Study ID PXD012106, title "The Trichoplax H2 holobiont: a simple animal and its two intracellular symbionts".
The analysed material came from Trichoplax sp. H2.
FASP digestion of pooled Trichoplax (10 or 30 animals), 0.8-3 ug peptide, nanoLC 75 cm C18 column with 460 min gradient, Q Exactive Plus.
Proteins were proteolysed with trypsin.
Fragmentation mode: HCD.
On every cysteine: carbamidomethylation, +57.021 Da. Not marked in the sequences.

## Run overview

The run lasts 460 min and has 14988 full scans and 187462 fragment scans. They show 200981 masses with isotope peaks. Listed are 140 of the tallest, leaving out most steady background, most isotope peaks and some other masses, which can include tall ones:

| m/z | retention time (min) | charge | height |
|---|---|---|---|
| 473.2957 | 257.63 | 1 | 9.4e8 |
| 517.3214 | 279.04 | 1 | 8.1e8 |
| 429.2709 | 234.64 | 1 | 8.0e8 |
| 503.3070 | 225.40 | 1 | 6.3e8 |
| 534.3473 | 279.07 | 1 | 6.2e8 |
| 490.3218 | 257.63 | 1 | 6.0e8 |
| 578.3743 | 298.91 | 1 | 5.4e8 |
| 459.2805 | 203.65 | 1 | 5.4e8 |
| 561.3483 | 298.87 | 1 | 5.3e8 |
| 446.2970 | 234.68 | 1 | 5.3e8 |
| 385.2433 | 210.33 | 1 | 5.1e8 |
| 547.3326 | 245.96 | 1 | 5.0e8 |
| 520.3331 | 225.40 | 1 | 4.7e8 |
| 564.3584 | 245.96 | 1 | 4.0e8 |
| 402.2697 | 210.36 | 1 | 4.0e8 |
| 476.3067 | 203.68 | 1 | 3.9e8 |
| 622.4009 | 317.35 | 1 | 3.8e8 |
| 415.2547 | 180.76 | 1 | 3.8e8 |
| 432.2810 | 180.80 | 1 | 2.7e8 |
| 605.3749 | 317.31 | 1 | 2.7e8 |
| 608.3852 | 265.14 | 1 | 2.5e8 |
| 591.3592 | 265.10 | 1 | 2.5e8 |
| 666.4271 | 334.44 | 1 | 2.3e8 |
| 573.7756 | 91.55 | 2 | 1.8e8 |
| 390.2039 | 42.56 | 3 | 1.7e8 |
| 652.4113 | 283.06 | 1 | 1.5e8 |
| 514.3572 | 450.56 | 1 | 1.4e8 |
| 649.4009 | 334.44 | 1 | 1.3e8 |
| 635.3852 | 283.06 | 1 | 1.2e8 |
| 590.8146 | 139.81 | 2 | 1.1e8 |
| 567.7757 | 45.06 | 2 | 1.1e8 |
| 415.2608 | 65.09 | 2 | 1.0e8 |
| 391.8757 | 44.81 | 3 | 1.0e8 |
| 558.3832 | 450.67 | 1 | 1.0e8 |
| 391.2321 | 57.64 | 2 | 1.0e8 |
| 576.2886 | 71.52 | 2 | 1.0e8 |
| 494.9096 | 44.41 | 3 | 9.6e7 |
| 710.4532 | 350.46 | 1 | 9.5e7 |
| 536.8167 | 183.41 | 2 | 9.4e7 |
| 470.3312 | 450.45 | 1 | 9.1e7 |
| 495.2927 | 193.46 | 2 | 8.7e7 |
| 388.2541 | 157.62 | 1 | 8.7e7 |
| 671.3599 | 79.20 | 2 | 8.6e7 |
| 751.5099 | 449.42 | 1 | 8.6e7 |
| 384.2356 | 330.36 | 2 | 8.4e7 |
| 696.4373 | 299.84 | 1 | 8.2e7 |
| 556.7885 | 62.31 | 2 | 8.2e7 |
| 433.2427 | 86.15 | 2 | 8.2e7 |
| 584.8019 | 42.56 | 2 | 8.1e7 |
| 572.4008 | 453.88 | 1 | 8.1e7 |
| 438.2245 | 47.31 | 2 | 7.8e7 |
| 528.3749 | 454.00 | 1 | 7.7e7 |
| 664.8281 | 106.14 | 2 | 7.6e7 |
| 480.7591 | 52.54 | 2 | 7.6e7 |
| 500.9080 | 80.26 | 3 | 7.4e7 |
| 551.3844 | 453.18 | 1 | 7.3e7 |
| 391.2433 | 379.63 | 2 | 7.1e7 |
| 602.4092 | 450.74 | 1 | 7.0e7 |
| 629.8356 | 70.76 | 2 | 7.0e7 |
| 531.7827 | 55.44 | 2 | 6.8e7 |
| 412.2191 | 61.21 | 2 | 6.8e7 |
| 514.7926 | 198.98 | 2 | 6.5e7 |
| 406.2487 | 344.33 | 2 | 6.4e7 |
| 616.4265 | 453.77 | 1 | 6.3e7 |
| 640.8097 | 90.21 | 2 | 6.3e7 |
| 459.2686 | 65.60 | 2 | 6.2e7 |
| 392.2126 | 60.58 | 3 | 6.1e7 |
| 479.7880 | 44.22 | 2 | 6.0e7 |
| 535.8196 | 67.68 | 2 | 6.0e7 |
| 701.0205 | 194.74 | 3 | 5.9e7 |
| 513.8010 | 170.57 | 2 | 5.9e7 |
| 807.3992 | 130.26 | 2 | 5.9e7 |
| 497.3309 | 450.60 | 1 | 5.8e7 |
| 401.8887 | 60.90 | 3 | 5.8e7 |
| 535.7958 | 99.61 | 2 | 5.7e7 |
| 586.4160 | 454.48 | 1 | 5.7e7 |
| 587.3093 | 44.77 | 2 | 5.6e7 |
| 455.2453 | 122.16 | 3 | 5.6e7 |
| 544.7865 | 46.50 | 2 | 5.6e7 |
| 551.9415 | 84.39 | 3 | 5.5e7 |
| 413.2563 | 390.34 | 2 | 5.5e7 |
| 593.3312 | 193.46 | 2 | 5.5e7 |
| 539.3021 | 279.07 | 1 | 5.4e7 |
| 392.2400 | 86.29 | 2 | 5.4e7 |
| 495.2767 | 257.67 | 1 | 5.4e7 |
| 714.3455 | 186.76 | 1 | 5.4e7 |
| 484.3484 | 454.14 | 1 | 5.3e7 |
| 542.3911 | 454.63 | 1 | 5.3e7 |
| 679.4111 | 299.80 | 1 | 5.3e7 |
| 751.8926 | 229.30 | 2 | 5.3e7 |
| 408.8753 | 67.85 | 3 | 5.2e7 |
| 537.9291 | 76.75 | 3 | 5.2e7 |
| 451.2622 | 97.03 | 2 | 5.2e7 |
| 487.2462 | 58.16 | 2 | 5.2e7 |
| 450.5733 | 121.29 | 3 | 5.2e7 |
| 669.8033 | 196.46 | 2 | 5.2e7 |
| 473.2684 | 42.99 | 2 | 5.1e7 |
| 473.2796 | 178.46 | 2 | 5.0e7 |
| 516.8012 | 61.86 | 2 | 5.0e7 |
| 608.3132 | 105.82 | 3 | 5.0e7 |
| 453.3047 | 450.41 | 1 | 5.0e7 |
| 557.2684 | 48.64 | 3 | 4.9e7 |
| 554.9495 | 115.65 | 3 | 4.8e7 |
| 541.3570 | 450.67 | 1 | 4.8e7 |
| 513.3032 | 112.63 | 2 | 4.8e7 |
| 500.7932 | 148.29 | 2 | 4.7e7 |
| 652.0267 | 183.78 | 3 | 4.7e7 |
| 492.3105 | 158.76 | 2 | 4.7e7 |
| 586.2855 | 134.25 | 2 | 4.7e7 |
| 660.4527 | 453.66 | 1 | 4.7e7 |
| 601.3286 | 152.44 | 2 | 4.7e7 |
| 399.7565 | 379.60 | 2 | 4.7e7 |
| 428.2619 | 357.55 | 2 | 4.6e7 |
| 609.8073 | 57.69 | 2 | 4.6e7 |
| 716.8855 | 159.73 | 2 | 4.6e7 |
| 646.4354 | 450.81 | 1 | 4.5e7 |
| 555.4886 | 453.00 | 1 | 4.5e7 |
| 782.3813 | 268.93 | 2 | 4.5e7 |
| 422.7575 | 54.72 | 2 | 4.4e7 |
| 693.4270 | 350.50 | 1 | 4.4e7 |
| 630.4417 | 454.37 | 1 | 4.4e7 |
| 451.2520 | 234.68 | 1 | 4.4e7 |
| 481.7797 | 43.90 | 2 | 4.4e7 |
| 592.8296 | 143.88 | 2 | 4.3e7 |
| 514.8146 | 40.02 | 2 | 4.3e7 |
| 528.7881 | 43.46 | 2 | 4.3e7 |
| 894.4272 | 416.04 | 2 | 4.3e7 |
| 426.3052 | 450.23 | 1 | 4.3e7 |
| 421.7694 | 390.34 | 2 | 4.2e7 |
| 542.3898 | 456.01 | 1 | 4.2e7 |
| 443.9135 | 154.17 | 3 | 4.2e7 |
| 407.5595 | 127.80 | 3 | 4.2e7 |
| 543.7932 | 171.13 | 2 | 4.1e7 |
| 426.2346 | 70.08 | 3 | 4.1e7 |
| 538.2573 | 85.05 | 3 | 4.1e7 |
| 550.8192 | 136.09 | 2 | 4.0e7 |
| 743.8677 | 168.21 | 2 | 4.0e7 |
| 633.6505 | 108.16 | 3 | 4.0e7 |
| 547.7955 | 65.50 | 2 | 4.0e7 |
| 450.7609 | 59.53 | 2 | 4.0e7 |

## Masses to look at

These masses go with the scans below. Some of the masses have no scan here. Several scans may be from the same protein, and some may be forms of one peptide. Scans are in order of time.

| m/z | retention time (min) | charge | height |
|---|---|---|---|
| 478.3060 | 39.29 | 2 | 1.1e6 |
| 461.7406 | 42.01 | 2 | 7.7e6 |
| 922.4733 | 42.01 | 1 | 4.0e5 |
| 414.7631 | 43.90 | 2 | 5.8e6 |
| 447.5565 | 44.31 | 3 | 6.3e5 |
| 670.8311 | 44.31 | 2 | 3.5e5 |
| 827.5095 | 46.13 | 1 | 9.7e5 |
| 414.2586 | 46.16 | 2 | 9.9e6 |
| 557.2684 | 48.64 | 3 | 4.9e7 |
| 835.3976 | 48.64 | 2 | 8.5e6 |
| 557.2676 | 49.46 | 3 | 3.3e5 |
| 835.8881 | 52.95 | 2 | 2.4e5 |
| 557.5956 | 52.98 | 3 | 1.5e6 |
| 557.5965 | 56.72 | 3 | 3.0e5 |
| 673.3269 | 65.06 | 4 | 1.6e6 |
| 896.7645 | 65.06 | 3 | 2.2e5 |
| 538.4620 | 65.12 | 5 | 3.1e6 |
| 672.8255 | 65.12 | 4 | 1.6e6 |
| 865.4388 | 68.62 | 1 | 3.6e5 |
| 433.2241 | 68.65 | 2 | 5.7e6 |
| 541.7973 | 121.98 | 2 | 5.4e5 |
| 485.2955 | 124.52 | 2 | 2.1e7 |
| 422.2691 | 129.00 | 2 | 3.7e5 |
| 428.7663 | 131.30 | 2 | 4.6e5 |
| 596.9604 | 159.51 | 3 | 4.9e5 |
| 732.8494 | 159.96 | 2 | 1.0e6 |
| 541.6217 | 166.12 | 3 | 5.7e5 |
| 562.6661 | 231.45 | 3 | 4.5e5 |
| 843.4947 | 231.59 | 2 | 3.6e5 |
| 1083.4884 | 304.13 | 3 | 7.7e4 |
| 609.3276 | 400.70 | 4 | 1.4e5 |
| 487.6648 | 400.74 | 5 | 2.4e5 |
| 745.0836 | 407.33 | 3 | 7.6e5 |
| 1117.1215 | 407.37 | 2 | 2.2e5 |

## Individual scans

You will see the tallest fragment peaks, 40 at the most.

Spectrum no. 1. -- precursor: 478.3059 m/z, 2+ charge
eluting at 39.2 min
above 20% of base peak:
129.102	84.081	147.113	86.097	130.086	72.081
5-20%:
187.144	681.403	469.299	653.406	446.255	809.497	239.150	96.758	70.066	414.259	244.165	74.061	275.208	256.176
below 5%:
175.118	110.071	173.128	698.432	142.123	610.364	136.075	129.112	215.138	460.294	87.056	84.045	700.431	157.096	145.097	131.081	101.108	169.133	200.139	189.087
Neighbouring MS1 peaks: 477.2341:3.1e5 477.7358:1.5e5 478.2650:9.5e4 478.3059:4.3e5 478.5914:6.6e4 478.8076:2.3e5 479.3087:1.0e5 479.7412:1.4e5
Assignments: y1 +K = 147.113; y2 +K = 275.208; y7 = 700.431; b2 +VR = 256.176; b6 = 610.364; b7 +A = 681.403; b8 +K = 809.497; y1-H2O = 129.102; y1-NH3 = 130.086; b2-NH3 = 239.150; a7 = 653.406; prec-H2O++ = 469.299; int(AK) = 200.139; imm(P) = 70.066; imm(V) = 72.081; imm(K-NH3) = 84.081; imm(L/I) = 86.097; imm(K) = 101.108; imm(R) = 129.112
Possible peptides:
#1 VRLPSGAKK - moderate, 70%
Protein: Large ribosomal subunit protein uL2 (TRIADDRAFT_36990, B3RM23, Trichoplax adhaerens), if the peptide is right

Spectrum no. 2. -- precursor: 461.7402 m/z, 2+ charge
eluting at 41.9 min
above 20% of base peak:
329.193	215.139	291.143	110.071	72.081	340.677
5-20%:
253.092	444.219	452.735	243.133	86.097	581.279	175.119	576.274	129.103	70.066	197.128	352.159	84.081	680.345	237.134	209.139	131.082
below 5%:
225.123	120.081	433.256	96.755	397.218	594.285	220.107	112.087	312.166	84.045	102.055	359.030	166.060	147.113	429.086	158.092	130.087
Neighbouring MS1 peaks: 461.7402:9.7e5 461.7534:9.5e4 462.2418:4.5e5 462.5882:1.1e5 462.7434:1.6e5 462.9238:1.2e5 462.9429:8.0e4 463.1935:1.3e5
Assignments: y1 +R = 175.119; y3 +PG = 329.193; y4 +D = 444.219; y5 +H = 581.279; y5++ = 291.143; y6 +V = 680.345; y6++ = 340.677; y7++ +I = 397.218; b2 +EI = 243.133; b5 +VHD = 594.285; y1-NH3 = 158.092; y3-NH3 = 312.166; b2-H2O = 225.123; b5-H2O = 576.274; a1 = 102.055; a2 = 215.139; prec-H2O++ = 452.735; int(VH-CO) = 209.139; int(VH) = 237.134; int(HD) = 253.092; int(VHD) = 352.159; imm(P) = 70.066; imm(V) = 72.081; imm(E-H2O) = 84.045; imm(L/I) = 86.097; imm(H) = 110.071; imm(R-NH3) = 112.087
Possible peptides:
#1 EIVHDPGR - very strong, 99%
Protein: Large ribosomal subunit protein uL2 (TRIADDRAFT_36990, B3RM23, Trichoplax adhaerens)

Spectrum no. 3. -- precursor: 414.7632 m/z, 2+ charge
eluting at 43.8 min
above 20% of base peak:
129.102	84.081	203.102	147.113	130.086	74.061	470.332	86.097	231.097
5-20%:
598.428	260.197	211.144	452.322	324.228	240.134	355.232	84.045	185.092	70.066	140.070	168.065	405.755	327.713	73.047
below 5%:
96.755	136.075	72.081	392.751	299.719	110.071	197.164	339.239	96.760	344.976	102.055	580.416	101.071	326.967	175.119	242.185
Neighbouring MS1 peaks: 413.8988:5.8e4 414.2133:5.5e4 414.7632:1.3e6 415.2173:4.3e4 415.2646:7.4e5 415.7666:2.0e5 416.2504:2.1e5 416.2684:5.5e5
Assignments: y1 +K = 147.113; y2 +L = 260.197; y4 +PL = 470.332; y5 +K = 598.428; y5++ = 299.719; b2 +TE = 231.097; y1-H2O = 129.102; y1-NH3 = 130.086; y2-H2O = 242.185; y4-H2O = 452.322; y6-H2O++ = 355.232; a1 = 74.061; a2 = 203.102; prec-H2O++ = 405.755; int(PL) = 211.144; int(PLL) = 324.228; int(KPL) = 339.239; imm(P) = 70.066; imm(E-H2O) = 84.045; imm(K-NH3) = 84.081; imm(L/I) = 86.097; imm(E) = 102.055
Possible peptides:
#1 TEKPLLK - weak, 60%
Protein: Large ribosomal subunit protein uL2 (TRIADDRAFT_36990, B3RM23, Trichoplax adhaerens), if the peptide is right

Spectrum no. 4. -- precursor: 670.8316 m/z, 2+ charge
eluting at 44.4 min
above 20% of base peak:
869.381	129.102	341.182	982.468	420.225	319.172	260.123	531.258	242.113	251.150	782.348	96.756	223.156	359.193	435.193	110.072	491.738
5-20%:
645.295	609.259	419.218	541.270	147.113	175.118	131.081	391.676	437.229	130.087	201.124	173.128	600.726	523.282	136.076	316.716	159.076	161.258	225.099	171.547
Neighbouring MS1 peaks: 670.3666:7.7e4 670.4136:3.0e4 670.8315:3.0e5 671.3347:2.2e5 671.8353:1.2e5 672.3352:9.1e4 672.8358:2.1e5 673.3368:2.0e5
Assignments: y1 +R = 175.118; y3 +SG = 319.172; y5 +PD = 531.258; y6 +N = 645.295; y7 +H = 782.348; y7++ = 391.676; y8 +S = 869.381; y8++ = 435.193; y9 +I = 982.468; y9++ = 491.738; y10++ +V = 541.270; b2 +SA = 159.076; b3 +T = 260.123; b4 +V = 359.193; b3-H2O = 242.113; b4-H2O = 341.182; a2 = 131.081; int(TV-CO) = 173.128; int(TV) = 201.124; int(SH) = 225.099; imm(H) = 110.072
Possible peptides:
#1 SATVISHNPDSGR - very strong, 99%
Protein: Large ribosomal subunit protein uL2 (TRIADDRAFT_36990, B3RM23, Trichoplax adhaerens)

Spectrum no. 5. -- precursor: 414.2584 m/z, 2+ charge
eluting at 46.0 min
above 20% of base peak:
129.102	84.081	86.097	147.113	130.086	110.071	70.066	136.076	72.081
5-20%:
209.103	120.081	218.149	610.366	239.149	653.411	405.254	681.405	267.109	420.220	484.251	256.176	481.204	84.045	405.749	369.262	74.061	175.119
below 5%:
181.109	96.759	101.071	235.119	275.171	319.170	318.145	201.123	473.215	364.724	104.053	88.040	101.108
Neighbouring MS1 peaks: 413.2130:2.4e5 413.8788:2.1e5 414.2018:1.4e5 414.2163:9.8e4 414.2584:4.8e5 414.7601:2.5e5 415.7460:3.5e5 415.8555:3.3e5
Assignments: y1 +K = 147.113; y2 +A = 218.149; y3 +G = 275.171; y7++ = 364.724; b2 +VR = 256.176; b3 +L = 369.262; b6 +PSG = 610.366; b7 +A = 681.405; y1-H2O = 129.102; y1-NH3 = 130.086; y2-NH3 = 201.123; b2-NH3 = 239.149; a7 = 653.411; prec-H2O++ = 405.254; prec-NH3++ = 405.749; imm(P) = 70.066; imm(V) = 72.081; imm(K-NH3) = 84.081; imm(L/I) = 86.097; imm(K) = 101.108
Possible peptides:
#1 VRLPSGAK - very strong, 99%
Protein: Large ribosomal subunit protein uL2 (TRIADDRAFT_36990, B3RM23, Trichoplax adhaerens)

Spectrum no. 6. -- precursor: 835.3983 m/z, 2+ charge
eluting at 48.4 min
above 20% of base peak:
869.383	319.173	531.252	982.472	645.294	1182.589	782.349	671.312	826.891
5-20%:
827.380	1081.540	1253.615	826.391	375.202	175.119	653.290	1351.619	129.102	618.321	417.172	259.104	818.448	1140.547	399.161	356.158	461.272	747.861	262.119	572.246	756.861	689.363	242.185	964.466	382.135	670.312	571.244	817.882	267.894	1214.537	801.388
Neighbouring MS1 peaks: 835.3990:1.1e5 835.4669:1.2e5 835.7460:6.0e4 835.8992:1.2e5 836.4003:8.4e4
Relative to scan 4, the neutral mass is about 329.13 Da heavier. Shared peaks include scan 4's y1, y3, y5, y6, y7, y8 and y9.
Assignments: y1 +R = 175.119; y3 +SG = 319.173; y5 +PD = 531.252; y6 +N = 645.294; y7 +H = 782.349; y8 +S = 869.383; y9 +I = 982.472; y10 +V = 1081.540; y11 +T = 1182.589; y12 +A = 1253.615; b5 = 417.172; b14 = 1351.619; y9-H2O = 964.466; y15-NH3++ = 747.861; b5-H2O = 399.161; b7-H2O = 571.244; b8-H2O = 670.312; prec-H2O++ = 826.391; prec-NH3++ = 826.891; int(SGN) = 259.104
Possible peptides:
#1 ASGNSATVISHNPDSGR - very strong, 99%
Protein: Large ribosomal subunit protein uL2 (TRIADDRAFT_36990, B3RM23, Trichoplax adhaerens)

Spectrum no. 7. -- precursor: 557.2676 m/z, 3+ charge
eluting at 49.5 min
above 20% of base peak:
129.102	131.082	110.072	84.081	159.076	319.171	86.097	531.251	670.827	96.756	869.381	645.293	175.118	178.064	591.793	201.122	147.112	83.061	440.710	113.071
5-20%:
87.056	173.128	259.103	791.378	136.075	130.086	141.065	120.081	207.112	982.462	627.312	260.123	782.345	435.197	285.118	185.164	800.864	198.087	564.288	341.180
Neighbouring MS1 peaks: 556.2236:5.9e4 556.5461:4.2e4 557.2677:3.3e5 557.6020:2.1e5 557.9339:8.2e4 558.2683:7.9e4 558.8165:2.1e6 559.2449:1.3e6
Same neutral mass as scan 6, in a different charge state. The peaks in common include that scan's y1, y3, y5, y6, y7, y8 and y9.
Assignments: y1 +R = 175.118; y3 +SG = 319.171; y5 +PD = 531.251; y6 +N = 645.293; y7 +H = 782.345; y8 +S = 869.381; y8++ = 435.197; y9 +I = 982.462; y11++ +TV = 591.793; y12++ +A = 627.312; y13++ +S = 670.827; b2 +AS = 159.076; b2-H2O = 141.065; b3-H2O = 198.087; a2 = 131.082; int(TV-CO) = 173.128; int(TV) = 201.122; int(SGN) = 259.103; int(SAT) = 260.123; imm(L/I) = 86.097; imm(N) = 87.056; imm(H) = 110.072
Possible peptides:
#1 ASGNSATVISHNPDSGR - very strong, 99%
Protein: Large ribosomal subunit protein uL2 (TRIADDRAFT_36990, B3RM23, Trichoplax adhaerens)

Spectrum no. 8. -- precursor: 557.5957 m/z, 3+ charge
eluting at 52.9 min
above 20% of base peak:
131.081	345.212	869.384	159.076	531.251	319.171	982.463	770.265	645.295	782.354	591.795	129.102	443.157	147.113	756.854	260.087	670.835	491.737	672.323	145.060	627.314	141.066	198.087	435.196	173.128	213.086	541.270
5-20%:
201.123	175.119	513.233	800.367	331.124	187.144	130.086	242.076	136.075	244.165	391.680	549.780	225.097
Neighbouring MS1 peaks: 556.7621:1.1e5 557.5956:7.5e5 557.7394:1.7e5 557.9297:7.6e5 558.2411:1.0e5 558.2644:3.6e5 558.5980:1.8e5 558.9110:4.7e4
Compared with scan 6, this peptide measures about 0.98 Da heavier. Shared peaks include scan 6's y1, y3, y5, y6, y7, y8 and y9.
Assignments: y1 +R = 175.119; y3 +SG = 319.171; y5 +PD = 531.251; y6 +N = 645.295; y7 +H = 782.354; y7++ = 391.680; y8 +S = 869.384; y8++ = 435.196; y9 +I = 982.463; y9++ = 491.737; y10++ +V = 541.270; y11++ +T = 591.795; y12++ +A = 627.314; y13++ +S = 670.835; y15++ +GN(deam) = 756.854; y16++ +S = 800.367; b2 +AS = 159.076; b4 +GN(deam) = 331.124; b2-H2O = 141.066; b3-H2O = 198.087; a2 = 131.081; int(SG) = 145.060; int(TV-CO) = 173.128; int(TV) = 201.123; int(PD) = 213.086; int(SH) = 225.097; int(SGN(deam)-H2O) = 242.076; int(SGN(deam)) = 260.087
Possible peptides:
#1 ASGN(deam)SATVISHNPDSGR - very strong, 99%
Protein: Large ribosomal subunit protein uL2 (TRIADDRAFT_36990, B3RM23, Trichoplax adhaerens)

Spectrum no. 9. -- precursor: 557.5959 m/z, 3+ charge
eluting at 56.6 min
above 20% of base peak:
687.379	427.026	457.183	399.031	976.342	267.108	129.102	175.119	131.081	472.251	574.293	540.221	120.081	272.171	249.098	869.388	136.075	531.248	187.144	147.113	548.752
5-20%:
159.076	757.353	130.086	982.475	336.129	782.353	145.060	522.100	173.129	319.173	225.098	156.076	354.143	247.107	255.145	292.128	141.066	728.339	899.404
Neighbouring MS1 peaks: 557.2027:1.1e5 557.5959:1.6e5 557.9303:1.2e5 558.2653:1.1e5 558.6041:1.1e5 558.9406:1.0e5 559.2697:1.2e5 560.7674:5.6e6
The same precursor as scan 8, but 4 min later. Shared peaks include scan 8's b2, y1, y3, y5, y7, y8 and y9.
Assignments: y1 +R = 175.119; y3 +SG = 319.173; y5 +PD = 531.248; y7 +HN = 782.353; y8 +S = 869.388; y9 +I = 982.475; y14++ = 728.339; b2 +AS = 159.076; b2-H2O = 141.066; a2 = 131.081
Possible peptides:
#1 ASGN(deam)SATVISHNPDSGR - strong, 90%
Protein: Large ribosomal subunit protein uL2 (TRIADDRAFT_36990, B3RM23, Trichoplax adhaerens)

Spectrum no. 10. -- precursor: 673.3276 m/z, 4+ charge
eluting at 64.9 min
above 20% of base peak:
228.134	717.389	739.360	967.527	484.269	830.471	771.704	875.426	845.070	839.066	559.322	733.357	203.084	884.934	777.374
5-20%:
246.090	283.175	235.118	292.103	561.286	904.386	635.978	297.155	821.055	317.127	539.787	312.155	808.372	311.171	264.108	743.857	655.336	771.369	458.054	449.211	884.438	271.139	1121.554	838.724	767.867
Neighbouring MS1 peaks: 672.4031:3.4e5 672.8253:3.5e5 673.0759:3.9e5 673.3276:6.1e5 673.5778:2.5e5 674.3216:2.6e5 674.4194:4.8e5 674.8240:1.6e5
Assignments: y5 = 559.322; y7 +GT = 717.389; y8 +I = 830.471; y9 +H = 967.527; y9++ = 484.269; y23+++ = 821.055; b3 +GVA = 228.134; b25+++ = 838.724; y10-NH3++ = 539.787; b4-CH4SO = 311.171; int(HP) = 235.118; int(PVD) = 312.155; int(PVDH) = 449.211
Possible peptides:
#1 GVAM(ox)NPVDHPHGGGNHQHIGTPSTVR picked at isotope +2 - weak, 55%
Protein: Large ribosomal subunit protein uL2 (TRIADDRAFT_36990, B3RM23, Trichoplax adhaerens), if the peptide is right

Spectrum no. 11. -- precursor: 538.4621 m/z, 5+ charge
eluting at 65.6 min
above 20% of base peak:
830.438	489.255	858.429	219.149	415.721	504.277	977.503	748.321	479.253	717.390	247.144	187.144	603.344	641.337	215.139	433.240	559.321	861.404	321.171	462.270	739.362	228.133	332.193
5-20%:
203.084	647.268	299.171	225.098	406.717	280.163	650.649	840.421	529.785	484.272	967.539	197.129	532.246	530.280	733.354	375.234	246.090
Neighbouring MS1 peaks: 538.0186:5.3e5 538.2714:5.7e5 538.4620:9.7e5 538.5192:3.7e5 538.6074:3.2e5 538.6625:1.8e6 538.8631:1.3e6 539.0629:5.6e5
Assignments: y3 +TVR = 375.234; y4 +S = 462.270; y5 +P = 559.321; y5++ = 280.163; y7 +GT = 717.390; y9 +HI = 967.539; y9++ = 484.272; b3 +GVA = 228.133
Possible peptides:
#1 GVAM(ox)NPVDHPHGGGNHQHIGTPSTVR - weak, 60%
Protein: Large ribosomal subunit protein uL2 (TRIADDRAFT_36990, B3RM23, Trichoplax adhaerens), if the peptide is right

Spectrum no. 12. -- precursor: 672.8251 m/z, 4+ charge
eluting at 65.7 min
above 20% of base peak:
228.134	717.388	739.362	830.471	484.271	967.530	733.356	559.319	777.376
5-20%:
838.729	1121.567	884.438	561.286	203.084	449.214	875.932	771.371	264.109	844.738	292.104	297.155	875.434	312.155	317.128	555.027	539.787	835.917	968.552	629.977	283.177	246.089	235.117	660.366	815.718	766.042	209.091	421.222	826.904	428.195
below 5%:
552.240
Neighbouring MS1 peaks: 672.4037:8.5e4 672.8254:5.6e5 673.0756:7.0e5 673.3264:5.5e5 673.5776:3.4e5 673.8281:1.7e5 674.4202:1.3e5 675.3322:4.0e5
Assignments: y5 = 559.319; y6 +T = 660.366; y7 +G = 717.388; y8 +I = 830.471; y9 +H = 967.530; y9++ = 484.271; y24+++ = 844.738; b3 +GVA = 228.134; b25+++ = 838.729; y10-NH3++ = 539.787; int(HP) = 235.117; int(PVD) = 312.155; int(PVDH) = 449.214
Possible peptides:
#1 GVAM(ox)NPVDHPHGGGNHQHIGTPSTVR - strong, 85%
Protein: Large ribosomal subunit protein uL2 (TRIADDRAFT_36990, B3RM23, Trichoplax adhaerens)

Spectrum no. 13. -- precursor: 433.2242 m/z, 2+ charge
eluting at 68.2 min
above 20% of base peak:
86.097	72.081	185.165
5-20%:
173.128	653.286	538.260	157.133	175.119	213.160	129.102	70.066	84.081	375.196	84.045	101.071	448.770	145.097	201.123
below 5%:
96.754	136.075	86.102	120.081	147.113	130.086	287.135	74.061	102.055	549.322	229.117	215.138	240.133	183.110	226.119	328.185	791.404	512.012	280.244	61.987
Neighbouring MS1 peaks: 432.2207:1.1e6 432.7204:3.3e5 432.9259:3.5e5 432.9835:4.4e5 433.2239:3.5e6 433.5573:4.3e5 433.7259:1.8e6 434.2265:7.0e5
Assignments: y1 +R = 175.119; y3 +AE = 375.196; y4 +Y = 538.260; y5 +D = 653.286; b2 +VL = 213.160; b3 +D = 328.185; y2-NH3 = 287.135; a2 = 185.165; int(LD-CO) = 201.123; int(LD) = 229.117; imm(V) = 72.081; imm(E-H2O) = 84.045; imm(L/I) = 86.097; imm(E) = 102.055; imm(Y) = 136.075
Possible peptides:
#1 VLDYAER - strong, 90%
Protein: Large ribosomal subunit protein uL2 (TRIADDRAFT_36990, B3RM23, Trichoplax adhaerens)

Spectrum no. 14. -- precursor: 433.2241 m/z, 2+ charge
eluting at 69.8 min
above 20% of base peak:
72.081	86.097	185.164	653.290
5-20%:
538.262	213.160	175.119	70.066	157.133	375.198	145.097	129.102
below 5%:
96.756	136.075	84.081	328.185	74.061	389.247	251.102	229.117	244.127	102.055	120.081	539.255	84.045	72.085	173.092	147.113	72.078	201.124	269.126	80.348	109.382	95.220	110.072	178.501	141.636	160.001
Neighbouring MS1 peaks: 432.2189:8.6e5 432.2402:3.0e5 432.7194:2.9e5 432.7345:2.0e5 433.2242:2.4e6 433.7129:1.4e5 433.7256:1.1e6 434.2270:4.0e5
The same precursor as scan 13, but 2 min later. Recurring here: that scan's b2, b3, y1, y3, y4 and y5.
Assignments: y1 +R = 175.119; y3 +AE = 375.198; y4 +Y = 538.262; y5 +D = 653.290; b2 +VL = 213.160; b3 +D = 328.185; a2 = 185.164; int(LD-CO) = 201.124; int(LD) = 229.117; imm(V) = 72.081; imm(E-H2O) = 84.045; imm(L/I) = 86.097; imm(E) = 102.055; imm(Y) = 136.075
Possible peptides:
#1 VLDYAER - strong, 85%
Protein: Large ribosomal subunit protein uL2 (TRIADDRAFT_36990, B3RM23, Trichoplax adhaerens)

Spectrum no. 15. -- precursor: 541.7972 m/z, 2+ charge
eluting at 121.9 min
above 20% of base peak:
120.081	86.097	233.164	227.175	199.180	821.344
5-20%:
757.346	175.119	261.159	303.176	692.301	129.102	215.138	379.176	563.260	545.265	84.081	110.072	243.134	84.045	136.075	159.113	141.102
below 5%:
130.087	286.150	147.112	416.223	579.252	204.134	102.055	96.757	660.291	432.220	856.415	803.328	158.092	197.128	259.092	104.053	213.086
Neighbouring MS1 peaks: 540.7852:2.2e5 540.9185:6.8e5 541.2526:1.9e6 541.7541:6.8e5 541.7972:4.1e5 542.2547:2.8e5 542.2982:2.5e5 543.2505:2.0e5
Assignments: y1 +R = 175.119; y4 +GPS = 416.223; y5 +E = 545.265; y6 +D = 660.291; y7 +P = 757.346; y7++ = 379.176; y8 +V = 856.415; b2 +LL = 227.175; y1-NH3 = 158.092; a2 = 199.180; imm(E-H2O) = 84.045; imm(L/I) = 86.097; imm(E) = 102.055
Possible peptides:
#1 LLVPDEGPSR - very strong, 99%
Protein: Chitinase domain-containing protein 1 (TRIADDRAFT_31888, B3SA30, Trichoplax adhaerens)

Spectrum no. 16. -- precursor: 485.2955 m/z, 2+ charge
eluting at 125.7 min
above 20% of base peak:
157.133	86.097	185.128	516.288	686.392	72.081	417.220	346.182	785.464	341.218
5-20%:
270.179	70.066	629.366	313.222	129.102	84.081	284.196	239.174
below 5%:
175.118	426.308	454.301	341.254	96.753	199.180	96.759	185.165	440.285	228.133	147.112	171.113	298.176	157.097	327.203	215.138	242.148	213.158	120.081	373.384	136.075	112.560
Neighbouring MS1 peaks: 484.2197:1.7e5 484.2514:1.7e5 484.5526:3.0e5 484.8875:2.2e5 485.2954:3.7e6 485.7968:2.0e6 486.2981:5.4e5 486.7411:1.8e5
Assignments: y1 +R = 175.118; y4 +GGG = 346.182; y5 +A = 417.220; y6 +V = 516.288; y7 +I = 629.366; y8 +G = 686.392; y9 +V = 785.464; b2 +AI = 185.128; b3 +V = 284.196; b4 +G = 341.218; b5 +I = 454.301; a2 = 157.133; a4 = 313.222; a5 = 426.308; int(VG-CO) = 129.102; int(VG) = 157.097; int(GI) = 171.113; int(IV-CO) = 185.165; int(IV) = 213.158; int(VAG) = 228.133; int(IVG) = 270.179; imm(V) = 72.081; imm(L/I) = 86.097
Possible peptides:
#1 AIVGIVAGGGR - very strong, 99%
Protein: Large ribosomal subunit protein uL2 (TRIADDRAFT_36990, B3RM23, Trichoplax adhaerens)

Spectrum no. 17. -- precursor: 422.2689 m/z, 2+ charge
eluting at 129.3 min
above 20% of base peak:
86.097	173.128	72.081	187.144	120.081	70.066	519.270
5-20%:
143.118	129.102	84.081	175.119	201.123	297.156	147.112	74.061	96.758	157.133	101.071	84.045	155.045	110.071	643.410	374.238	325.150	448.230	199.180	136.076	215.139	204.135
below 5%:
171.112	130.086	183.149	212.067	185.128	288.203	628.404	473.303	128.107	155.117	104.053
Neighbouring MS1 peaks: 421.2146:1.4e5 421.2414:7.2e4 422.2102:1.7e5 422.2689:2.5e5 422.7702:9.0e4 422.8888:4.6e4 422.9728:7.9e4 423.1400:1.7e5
Assignments: y1 +K = 147.112; y2 +G = 204.135; y4 +GL = 374.238; y5 +V = 473.303; y7 +GI = 643.410; b2 +TV = 201.123; y1-H2O = 129.102; y1-NH3 = 130.086; a1 = 74.061; a2 = 173.128; int(GI-CO) = 143.118; int(GI) = 171.112; imm(V) = 72.081; imm(K-NH3) = 84.081; imm(L/I) = 86.097
Possible peptides:
#1 TVGIVGLGK - moderate, 75%
Protein: Glyoxylate reductase/hydroxypyruvate reductase (TRIADDRAFT_19940, B3RK84, Trichoplax adhaerens), if the peptide is right

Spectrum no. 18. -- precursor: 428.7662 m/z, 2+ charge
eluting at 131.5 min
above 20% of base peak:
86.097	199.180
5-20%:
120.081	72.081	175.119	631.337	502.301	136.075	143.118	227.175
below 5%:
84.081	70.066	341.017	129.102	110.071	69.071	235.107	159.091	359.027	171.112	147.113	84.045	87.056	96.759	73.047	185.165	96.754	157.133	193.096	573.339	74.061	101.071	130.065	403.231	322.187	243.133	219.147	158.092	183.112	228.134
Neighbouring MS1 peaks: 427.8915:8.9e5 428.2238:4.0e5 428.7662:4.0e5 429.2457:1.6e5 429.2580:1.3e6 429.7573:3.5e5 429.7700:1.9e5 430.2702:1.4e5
Assignments: y1 +R = 175.119; y3 +VE = 403.231; y4 +V = 502.301; y5 +A = 573.339; b2 +IG = 171.112; y1-NH3 = 158.092; a2 = 143.118; imm(V) = 72.081; imm(E-H2O) = 84.045; imm(L/I) = 86.097
Possible peptides:
#1 IGLAVVER - moderate, 75%
Protein: Glyoxylate reductase/hydroxypyruvate reductase (TRIADDRAFT_19940, B3RK84, Trichoplax adhaerens), if the peptide is right

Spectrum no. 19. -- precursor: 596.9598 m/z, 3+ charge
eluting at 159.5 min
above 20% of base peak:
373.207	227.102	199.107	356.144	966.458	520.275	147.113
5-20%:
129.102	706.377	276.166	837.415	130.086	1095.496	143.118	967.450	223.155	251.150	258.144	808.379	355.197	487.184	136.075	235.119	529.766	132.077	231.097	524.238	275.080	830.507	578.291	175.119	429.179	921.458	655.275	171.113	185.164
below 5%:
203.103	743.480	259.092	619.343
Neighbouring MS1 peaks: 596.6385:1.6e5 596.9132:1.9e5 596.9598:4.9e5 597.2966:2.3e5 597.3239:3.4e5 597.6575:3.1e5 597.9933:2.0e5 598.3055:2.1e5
Assignments: y1 +R = 175.119; y2 +T = 276.166; y8 = 808.379; y9 +I = 921.458; y10++ +H = 529.766; y11++ +P = 578.291; b2 +NC = 275.080
Possible peptides:
#1 NCVIFPHIGSATTDTR - strong, 90%
Protein: Glyoxylate reductase/hydroxypyruvate reductase (TRIADDRAFT_19940, B3RK84, Trichoplax adhaerens)

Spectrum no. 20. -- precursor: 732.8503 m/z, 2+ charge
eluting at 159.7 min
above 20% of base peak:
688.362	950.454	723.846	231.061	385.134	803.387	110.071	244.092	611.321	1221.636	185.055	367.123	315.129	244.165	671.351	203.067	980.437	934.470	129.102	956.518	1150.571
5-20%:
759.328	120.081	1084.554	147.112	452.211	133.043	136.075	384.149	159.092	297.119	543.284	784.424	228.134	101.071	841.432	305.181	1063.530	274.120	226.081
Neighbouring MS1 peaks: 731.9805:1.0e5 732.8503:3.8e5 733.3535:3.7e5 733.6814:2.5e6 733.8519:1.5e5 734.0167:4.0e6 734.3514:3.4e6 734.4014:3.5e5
Assignments: y1 +K = 147.112; y3 +TG = 305.181; y7 = 688.362; y8 +D = 803.387; y9 +F = 950.454; y10 +L = 1063.530; y11 +S = 1150.571; b2 +QD = 244.092; b3 +A = 315.129; y1-H2O = 129.102; b2-H2O = 226.081; b3-H2O = 297.119; b4-H2O = 384.149; b4-NH3 = 385.134; b7-H2O = 759.328; a1 = 101.071; prec-H2O++ = 723.846; imm(F) = 120.081
Possible peptides:
#1 QDASLFDPTNATGK - very strong, 99%
Protein: Tetratricopeptide SHNi-TPR domain-containing protein (TRIADDRAFT_64051, B3S1D0, Trichoplax adhaerens)
Probably co-isolated: DDTGEDVFVHQTAIQANNPK (3+, m/z 733.68): b2 = 231.061; y2 = 244.165; y5 = 543.284; y7 = 784.424; y9 = 956.518; y11 = 1221.636

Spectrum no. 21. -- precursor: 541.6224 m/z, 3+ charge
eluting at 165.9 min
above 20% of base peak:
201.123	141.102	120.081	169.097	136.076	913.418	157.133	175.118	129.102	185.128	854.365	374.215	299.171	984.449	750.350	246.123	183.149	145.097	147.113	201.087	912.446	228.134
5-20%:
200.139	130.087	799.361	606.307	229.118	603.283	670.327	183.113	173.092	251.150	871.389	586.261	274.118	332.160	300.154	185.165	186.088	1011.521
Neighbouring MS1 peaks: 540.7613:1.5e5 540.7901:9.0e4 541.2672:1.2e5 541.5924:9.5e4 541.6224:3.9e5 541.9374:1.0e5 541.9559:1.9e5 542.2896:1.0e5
Assignments: y1 +K = 147.113; y7 = 670.327; y8 +E = 799.361; y9 +I = 912.446; y10 +V = 1011.521; y12++ +AE = 606.307; b2 +LA = 185.128; b3 +N = 299.171; y1-H2O = 129.102; y1-NH3 = 130.087; y4-NH3++ = 173.092; a2 = 157.133; int(AEV) = 300.154
Possible peptides:
#1 LANLAEVIENHGGTGK - very strong, 99%
Protein: Tetratricopeptide SHNi-TPR domain-containing protein (TRIADDRAFT_64051, B3S1D0, Trichoplax adhaerens)

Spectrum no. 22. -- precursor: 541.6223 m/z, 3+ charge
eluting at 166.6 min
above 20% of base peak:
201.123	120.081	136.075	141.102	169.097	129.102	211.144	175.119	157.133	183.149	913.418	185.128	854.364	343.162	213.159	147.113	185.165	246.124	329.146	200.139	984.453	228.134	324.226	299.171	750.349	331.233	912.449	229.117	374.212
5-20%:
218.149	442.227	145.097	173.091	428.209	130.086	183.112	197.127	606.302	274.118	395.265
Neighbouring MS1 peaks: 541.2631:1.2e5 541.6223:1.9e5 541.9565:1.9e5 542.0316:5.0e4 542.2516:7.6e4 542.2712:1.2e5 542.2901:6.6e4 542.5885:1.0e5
The same precursor as scan 21. Shared peaks include scan 21's b2, b3, y1, y9 and y12++.
Assignments: y1 +K = 147.113; y9 = 912.449; y12++ +AEV = 606.302; b2 +LA = 185.128; b3 +N = 299.171; y1-H2O = 129.102; y1-NH3 = 130.086; y4-NH3++ = 173.091; a2 = 157.133
Possible peptides:
#1 LANLAEVIENHGGTGK - strong, 90%
Protein: Tetratricopeptide SHNi-TPR domain-containing protein (TRIADDRAFT_64051, B3S1D0, Trichoplax adhaerens)

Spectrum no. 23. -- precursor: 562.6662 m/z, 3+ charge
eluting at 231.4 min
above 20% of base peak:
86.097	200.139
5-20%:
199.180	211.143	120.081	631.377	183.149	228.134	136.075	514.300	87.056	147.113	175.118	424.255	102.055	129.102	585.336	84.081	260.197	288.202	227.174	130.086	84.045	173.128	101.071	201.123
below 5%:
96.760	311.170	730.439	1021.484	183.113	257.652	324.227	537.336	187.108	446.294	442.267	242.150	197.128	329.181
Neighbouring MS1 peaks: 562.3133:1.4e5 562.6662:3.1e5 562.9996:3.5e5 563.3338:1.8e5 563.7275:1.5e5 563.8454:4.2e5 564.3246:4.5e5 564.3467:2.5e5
Assignments: y1 +K = 147.113; y2 +L = 260.197; y4 +SV = 446.294; y6 +NA = 631.377; y7 +V = 730.439; b2 +II = 227.174; b4 +QS = 442.267; y1-H2O = 129.102; y1-NH3 = 130.086; b4-H2O = 424.255; b5-H2O = 537.336; a2 = 199.180; int(SI-CO) = 173.128; int(SI-H2O) = 183.113; int(SV) = 187.108; int(SI) = 201.123; int(IQ) = 242.150; int(IQS-H2O) = 311.170; int(IQS) = 329.181; imm(Q-NH3) = 84.045; imm(K-NH3) = 84.081; imm(L/I) = 86.097; imm(N) = 87.056; imm(Q) = 101.071
Possible peptides:
#1 IIQSIISSNVNASVLK - strong, 90%
Protein: Mitochondrial carrier homolog 2 (TRIADDRAFT_54786, B3RT00, Trichoplax adhaerens)

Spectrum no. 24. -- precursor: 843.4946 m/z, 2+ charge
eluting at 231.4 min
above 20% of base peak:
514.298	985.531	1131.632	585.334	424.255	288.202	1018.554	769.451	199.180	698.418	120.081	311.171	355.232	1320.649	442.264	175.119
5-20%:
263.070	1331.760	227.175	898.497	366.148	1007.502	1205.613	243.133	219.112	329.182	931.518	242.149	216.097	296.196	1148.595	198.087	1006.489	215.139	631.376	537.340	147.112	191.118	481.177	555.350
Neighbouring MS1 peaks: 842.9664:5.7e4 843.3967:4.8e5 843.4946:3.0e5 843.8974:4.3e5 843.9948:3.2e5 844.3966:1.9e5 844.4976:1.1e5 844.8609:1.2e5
Same neutral mass as scan 23, at another charge and at about the same time. Recurring here: scan 23's b2, b4, y1 and y6.
Assignments: y1 +K = 147.112; y6 = 631.376; y9 +SNV = 931.518; y10 +S = 1018.554; y11 +I = 1131.632; y13 +SI = 1331.760; b2 +II = 227.175; b3 +Q = 355.232; b4 +S = 442.264; b5 +I = 555.350; b4-H2O = 424.255; b5-H2O = 537.340; a2 = 199.180; int(IQS-H2O) = 311.171; int(IQS) = 329.182
Possible peptides:
#1 IIQSIISSNVNASVLK - very strong, 99%
Protein: Mitochondrial carrier homolog 2 (TRIADDRAFT_54786, B3RT00, Trichoplax adhaerens)
Probably co-isolated: FAM(ox)DGYSEALAPELR (2+, m/z 843.40): y1 = 175.119; b2 = 219.112; y2 = 288.202; b3 = 366.148; b4 = 481.177; y4 = 514.298; y5 = 585.334; y6 = 698.418; y7 = 769.451; y8 = 898.497; y9 = 985.531; y10 = 1148.595; y11 = 1205.613

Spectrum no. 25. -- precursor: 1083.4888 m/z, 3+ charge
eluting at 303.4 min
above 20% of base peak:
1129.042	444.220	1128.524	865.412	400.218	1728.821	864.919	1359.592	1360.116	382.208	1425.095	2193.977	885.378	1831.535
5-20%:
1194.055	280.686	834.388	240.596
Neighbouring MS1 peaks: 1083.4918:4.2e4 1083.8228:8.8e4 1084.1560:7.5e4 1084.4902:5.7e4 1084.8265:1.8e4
Assignments: y4 = 444.220; y16 = 1728.821; y16++ = 864.919; y21++ = 1128.524; y22++ +M = 1194.055; y25++ +GNC = 1359.592; b4 = 400.218; b4-H2O = 382.208
Possible peptides:
#1 ANLTMGNCMPIGEMPEGTVVCGVEEKPGDR - weak, 60%
Protein: Large ribosomal subunit protein uL2 (TRIADDRAFT_36990, B3RM23, Trichoplax adhaerens), if the peptide is right

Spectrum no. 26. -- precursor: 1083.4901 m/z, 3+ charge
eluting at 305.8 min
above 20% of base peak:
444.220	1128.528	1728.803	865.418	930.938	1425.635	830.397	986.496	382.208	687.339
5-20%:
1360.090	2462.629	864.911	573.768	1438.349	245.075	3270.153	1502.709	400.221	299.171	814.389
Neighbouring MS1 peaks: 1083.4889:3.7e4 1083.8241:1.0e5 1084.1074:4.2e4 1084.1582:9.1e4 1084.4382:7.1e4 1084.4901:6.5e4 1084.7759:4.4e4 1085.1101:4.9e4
Assignments: y4 = 444.220; y7 +EEK = 830.397; y9 +GV = 986.496; y10++ +C = 573.768; y14 = 1502.709; y16 +PE = 1728.803; y16++ = 864.911; y21++ = 1128.528; b3 +ANL = 299.171; b4 +T = 400.221; b4-H2O = 382.208; y16++ iso1 = 865.418
Possible peptides:
#1 ANLTMGNCMPIGEMPEGTVVCGVEEKPGDR - strong, 90%
Protein: Large ribosomal subunit protein uL2 (TRIADDRAFT_36990, B3RM23, Trichoplax adhaerens)

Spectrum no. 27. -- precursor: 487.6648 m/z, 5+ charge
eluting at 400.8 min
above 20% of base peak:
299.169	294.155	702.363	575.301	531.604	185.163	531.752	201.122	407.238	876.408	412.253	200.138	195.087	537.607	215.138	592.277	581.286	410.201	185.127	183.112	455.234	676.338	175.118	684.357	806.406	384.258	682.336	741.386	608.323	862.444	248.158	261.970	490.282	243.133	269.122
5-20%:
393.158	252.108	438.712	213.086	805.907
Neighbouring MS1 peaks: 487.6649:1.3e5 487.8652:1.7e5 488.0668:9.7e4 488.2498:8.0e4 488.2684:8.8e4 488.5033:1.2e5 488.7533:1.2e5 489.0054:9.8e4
Assignments: y2 +TK = 248.158; y4 +EL = 490.282; y6 +PD = 702.363; y13++ = 684.357; y14++ +N = 741.386; y15++ +E = 805.907; y15+++ = 537.607; y16++ +I = 862.444; y16+++ = 575.301; y17+++ +V = 608.323; b2 +LA = 185.127; b3 +N = 299.169; b4 +L = 412.253; y5-H2O++ = 294.155; a4 = 384.258; int(HG) = 195.087; int(PD) = 213.086; int(LT) = 215.138; int(IE) = 243.133; int(NH) = 252.108; y15++ iso1 = 806.406
Possible peptides:
#1 LANLAEVIENHGGTGKKPDELTK - very strong, 99%
Protein: Tetratricopeptide SHNi-TPR domain-containing protein (TRIADDRAFT_64051, B3S1D0, Trichoplax adhaerens)

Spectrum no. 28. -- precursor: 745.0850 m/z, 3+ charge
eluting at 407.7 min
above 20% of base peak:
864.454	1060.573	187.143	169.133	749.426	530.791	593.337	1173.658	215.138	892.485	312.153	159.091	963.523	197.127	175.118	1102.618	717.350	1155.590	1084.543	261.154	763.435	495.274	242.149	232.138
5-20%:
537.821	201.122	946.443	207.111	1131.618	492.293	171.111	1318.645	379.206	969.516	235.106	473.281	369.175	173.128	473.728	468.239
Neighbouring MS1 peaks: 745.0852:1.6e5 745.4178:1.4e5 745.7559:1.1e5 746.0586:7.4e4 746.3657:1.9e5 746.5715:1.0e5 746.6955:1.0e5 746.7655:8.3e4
Assignments: y1 +R = 175.118; y2 +G = 232.138; y3 +F = 379.206; y4 +L = 492.293; y5 +T = 593.337; y7 +GV = 749.426; y8 +D = 864.454; y9 +V = 963.523; y10 +P = 1060.573; y10++ = 530.791; y11 +A = 1131.618; b2 +TL = 215.138; b7 = 763.435; b8 +E = 892.485; b9++ +P = 495.274; b10 +I = 1102.618; b11 +A = 1173.658; b2-H2O = 197.127; a2 = 187.143; int(LG) = 171.111; int(VT-CO) = 173.128; int(VT) = 201.122; int(IQ) = 242.149; int(PVD) = 312.153; int(PVDG) = 369.175
Possible peptides:
#1 TLIQLGHEPIAPVDGVTLFGR - very strong, 99%
Protein: Mitochondrial carrier homolog 2 (TRIADDRAFT_54786, B3RT00, Trichoplax adhaerens)

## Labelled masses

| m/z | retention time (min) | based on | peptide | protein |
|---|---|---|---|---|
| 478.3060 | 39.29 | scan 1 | VRLPSGAKK (uncertain) | Large ribosomal subunit protein uL2 (B3RM23), if the peptide is right |
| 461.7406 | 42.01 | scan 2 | EIVHDPGR | Large ribosomal subunit protein uL2 (B3RM23) |
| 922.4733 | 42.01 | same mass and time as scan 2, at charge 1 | EIVHDPGR | Large ribosomal subunit protein uL2 (B3RM23) |
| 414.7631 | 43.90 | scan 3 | TEKPLLK (uncertain) | Large ribosomal subunit protein uL2 (B3RM23), if the peptide is right |
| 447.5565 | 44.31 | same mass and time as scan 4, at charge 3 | SATVISHNPDSGR | Large ribosomal subunit protein uL2 (B3RM23) |
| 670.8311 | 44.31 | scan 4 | SATVISHNPDSGR | Large ribosomal subunit protein uL2 (B3RM23) |
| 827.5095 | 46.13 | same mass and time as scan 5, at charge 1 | VRLPSGAK | Large ribosomal subunit protein uL2 (B3RM23) |
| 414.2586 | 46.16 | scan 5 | VRLPSGAK | Large ribosomal subunit protein uL2 (B3RM23) |
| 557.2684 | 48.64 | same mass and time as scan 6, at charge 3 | ASGNSATVISHNPDSGR | Large ribosomal subunit protein uL2 (B3RM23) |
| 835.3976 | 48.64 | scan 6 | ASGNSATVISHNPDSGR | Large ribosomal subunit protein uL2 (B3RM23) |
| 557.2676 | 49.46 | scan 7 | ASGNSATVISHNPDSGR | Large ribosomal subunit protein uL2 (B3RM23) |
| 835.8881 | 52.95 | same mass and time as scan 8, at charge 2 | ASGN(deam)SATVISHNPDSGR | Large ribosomal subunit protein uL2 (B3RM23) |
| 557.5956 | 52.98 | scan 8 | ASGN(deam)SATVISHNPDSGR | Large ribosomal subunit protein uL2 (B3RM23) |
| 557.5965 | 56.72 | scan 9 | ASGN(deam)SATVISHNPDSGR | Large ribosomal subunit protein uL2 (B3RM23) |
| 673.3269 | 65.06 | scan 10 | GVAM(ox)NPVDHPHGGGNHQHIGTPSTVR picked at isotope +2 (uncertain) | Large ribosomal subunit protein uL2 (B3RM23), if the peptide is right |
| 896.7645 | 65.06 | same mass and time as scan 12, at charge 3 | GVAM(ox)NPVDHPHGGGNHQHIGTPSTVR | Large ribosomal subunit protein uL2 (B3RM23) |
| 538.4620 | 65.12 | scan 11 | GVAM(ox)NPVDHPHGGGNHQHIGTPSTVR (uncertain) | Large ribosomal subunit protein uL2 (B3RM23), if the peptide is right |
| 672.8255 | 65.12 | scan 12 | GVAM(ox)NPVDHPHGGGNHQHIGTPSTVR | Large ribosomal subunit protein uL2 (B3RM23) |
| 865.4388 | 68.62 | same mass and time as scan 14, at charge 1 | VLDYAER | Large ribosomal subunit protein uL2 (B3RM23) |
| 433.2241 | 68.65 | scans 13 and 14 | VLDYAER | Large ribosomal subunit protein uL2 (B3RM23) |
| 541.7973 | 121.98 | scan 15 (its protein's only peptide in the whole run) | LLVPDEGPSR | Chitinase domain-containing protein 1 (B3SA30) (rests on one peptide) |
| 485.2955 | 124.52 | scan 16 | AIVGIVAGGGR | Large ribosomal subunit protein uL2 (B3RM23) |
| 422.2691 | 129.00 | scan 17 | TVGIVGLGK (uncertain) | Glyoxylate reductase/hydroxypyruvate reductase (B3RK84), if the peptide is right |
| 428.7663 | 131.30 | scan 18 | IGLAVVER (uncertain) | Glyoxylate reductase/hydroxypyruvate reductase (B3RK84), if the peptide is right |
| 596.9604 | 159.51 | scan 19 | NCVIFPHIGSATTDTR | Glyoxylate reductase/hydroxypyruvate reductase (B3RK84) |
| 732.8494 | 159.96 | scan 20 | QDASLFDPTNATGK | Tetratricopeptide SHNi-TPR domain-containing protein (B3S1D0) |
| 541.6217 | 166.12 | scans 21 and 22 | LANLAEVIENHGGTGK | Tetratricopeptide SHNi-TPR domain-containing protein (B3S1D0) |
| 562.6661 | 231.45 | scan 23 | IIQSIISSNVNASVLK | Mitochondrial carrier homolog 2 (B3RT00) |
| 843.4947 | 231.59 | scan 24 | IIQSIISSNVNASVLK | Mitochondrial carrier homolog 2 (B3RT00) |
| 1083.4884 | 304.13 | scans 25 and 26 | ANLTMGNCMPIGEMPEGTVVCGVEEKPGDR | Large ribosomal subunit protein uL2 (B3RM23) |
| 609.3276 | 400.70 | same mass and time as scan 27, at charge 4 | LANLAEVIENHGGTGKKPDELTK | Tetratricopeptide SHNi-TPR domain-containing protein (B3S1D0) |
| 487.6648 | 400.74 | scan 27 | LANLAEVIENHGGTGKKPDELTK | Tetratricopeptide SHNi-TPR domain-containing protein (B3S1D0) |
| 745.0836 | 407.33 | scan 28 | TLIQLGHEPIAPVDGVTLFGR | Mitochondrial carrier homolog 2 (B3RT00) |
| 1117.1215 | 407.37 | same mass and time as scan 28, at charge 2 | TLIQLGHEPIAPVDGVTLFGR | Mitochondrial carrier homolog 2 (B3RT00) |

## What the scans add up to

- Scans 2, 4, 5, 6, 7, 8, 9, 12, 13, 14, 16 and 26: 8 peptides of Large ribosomal subunit protein uL2 (TRIADDRAFT_36990, B3RM23, Trichoplax adhaerens). These scans cover residues 31-37, 47-54, 94-123, 129-145, 148-155, 164-174 and 201-226 of its 256 residues. Scans 1, 3, 10, 11 and 25 may belong here too.
- Scans 20, 21, 22 and 27: 3 peptides of Tetratricopeptide SHNi-TPR domain-containing protein (TRIADDRAFT_64051, B3S1D0, Trichoplax adhaerens). These scans cover residues 184-197 and 374-396 of its 504 residues.
- Scans 23, 24 and 28: 2 peptides of Mitochondrial carrier homolog 2 (TRIADDRAFT_54786, B3RT00, Trichoplax adhaerens). These scans cover residues 22-42 and 74-89 of its 303 residues.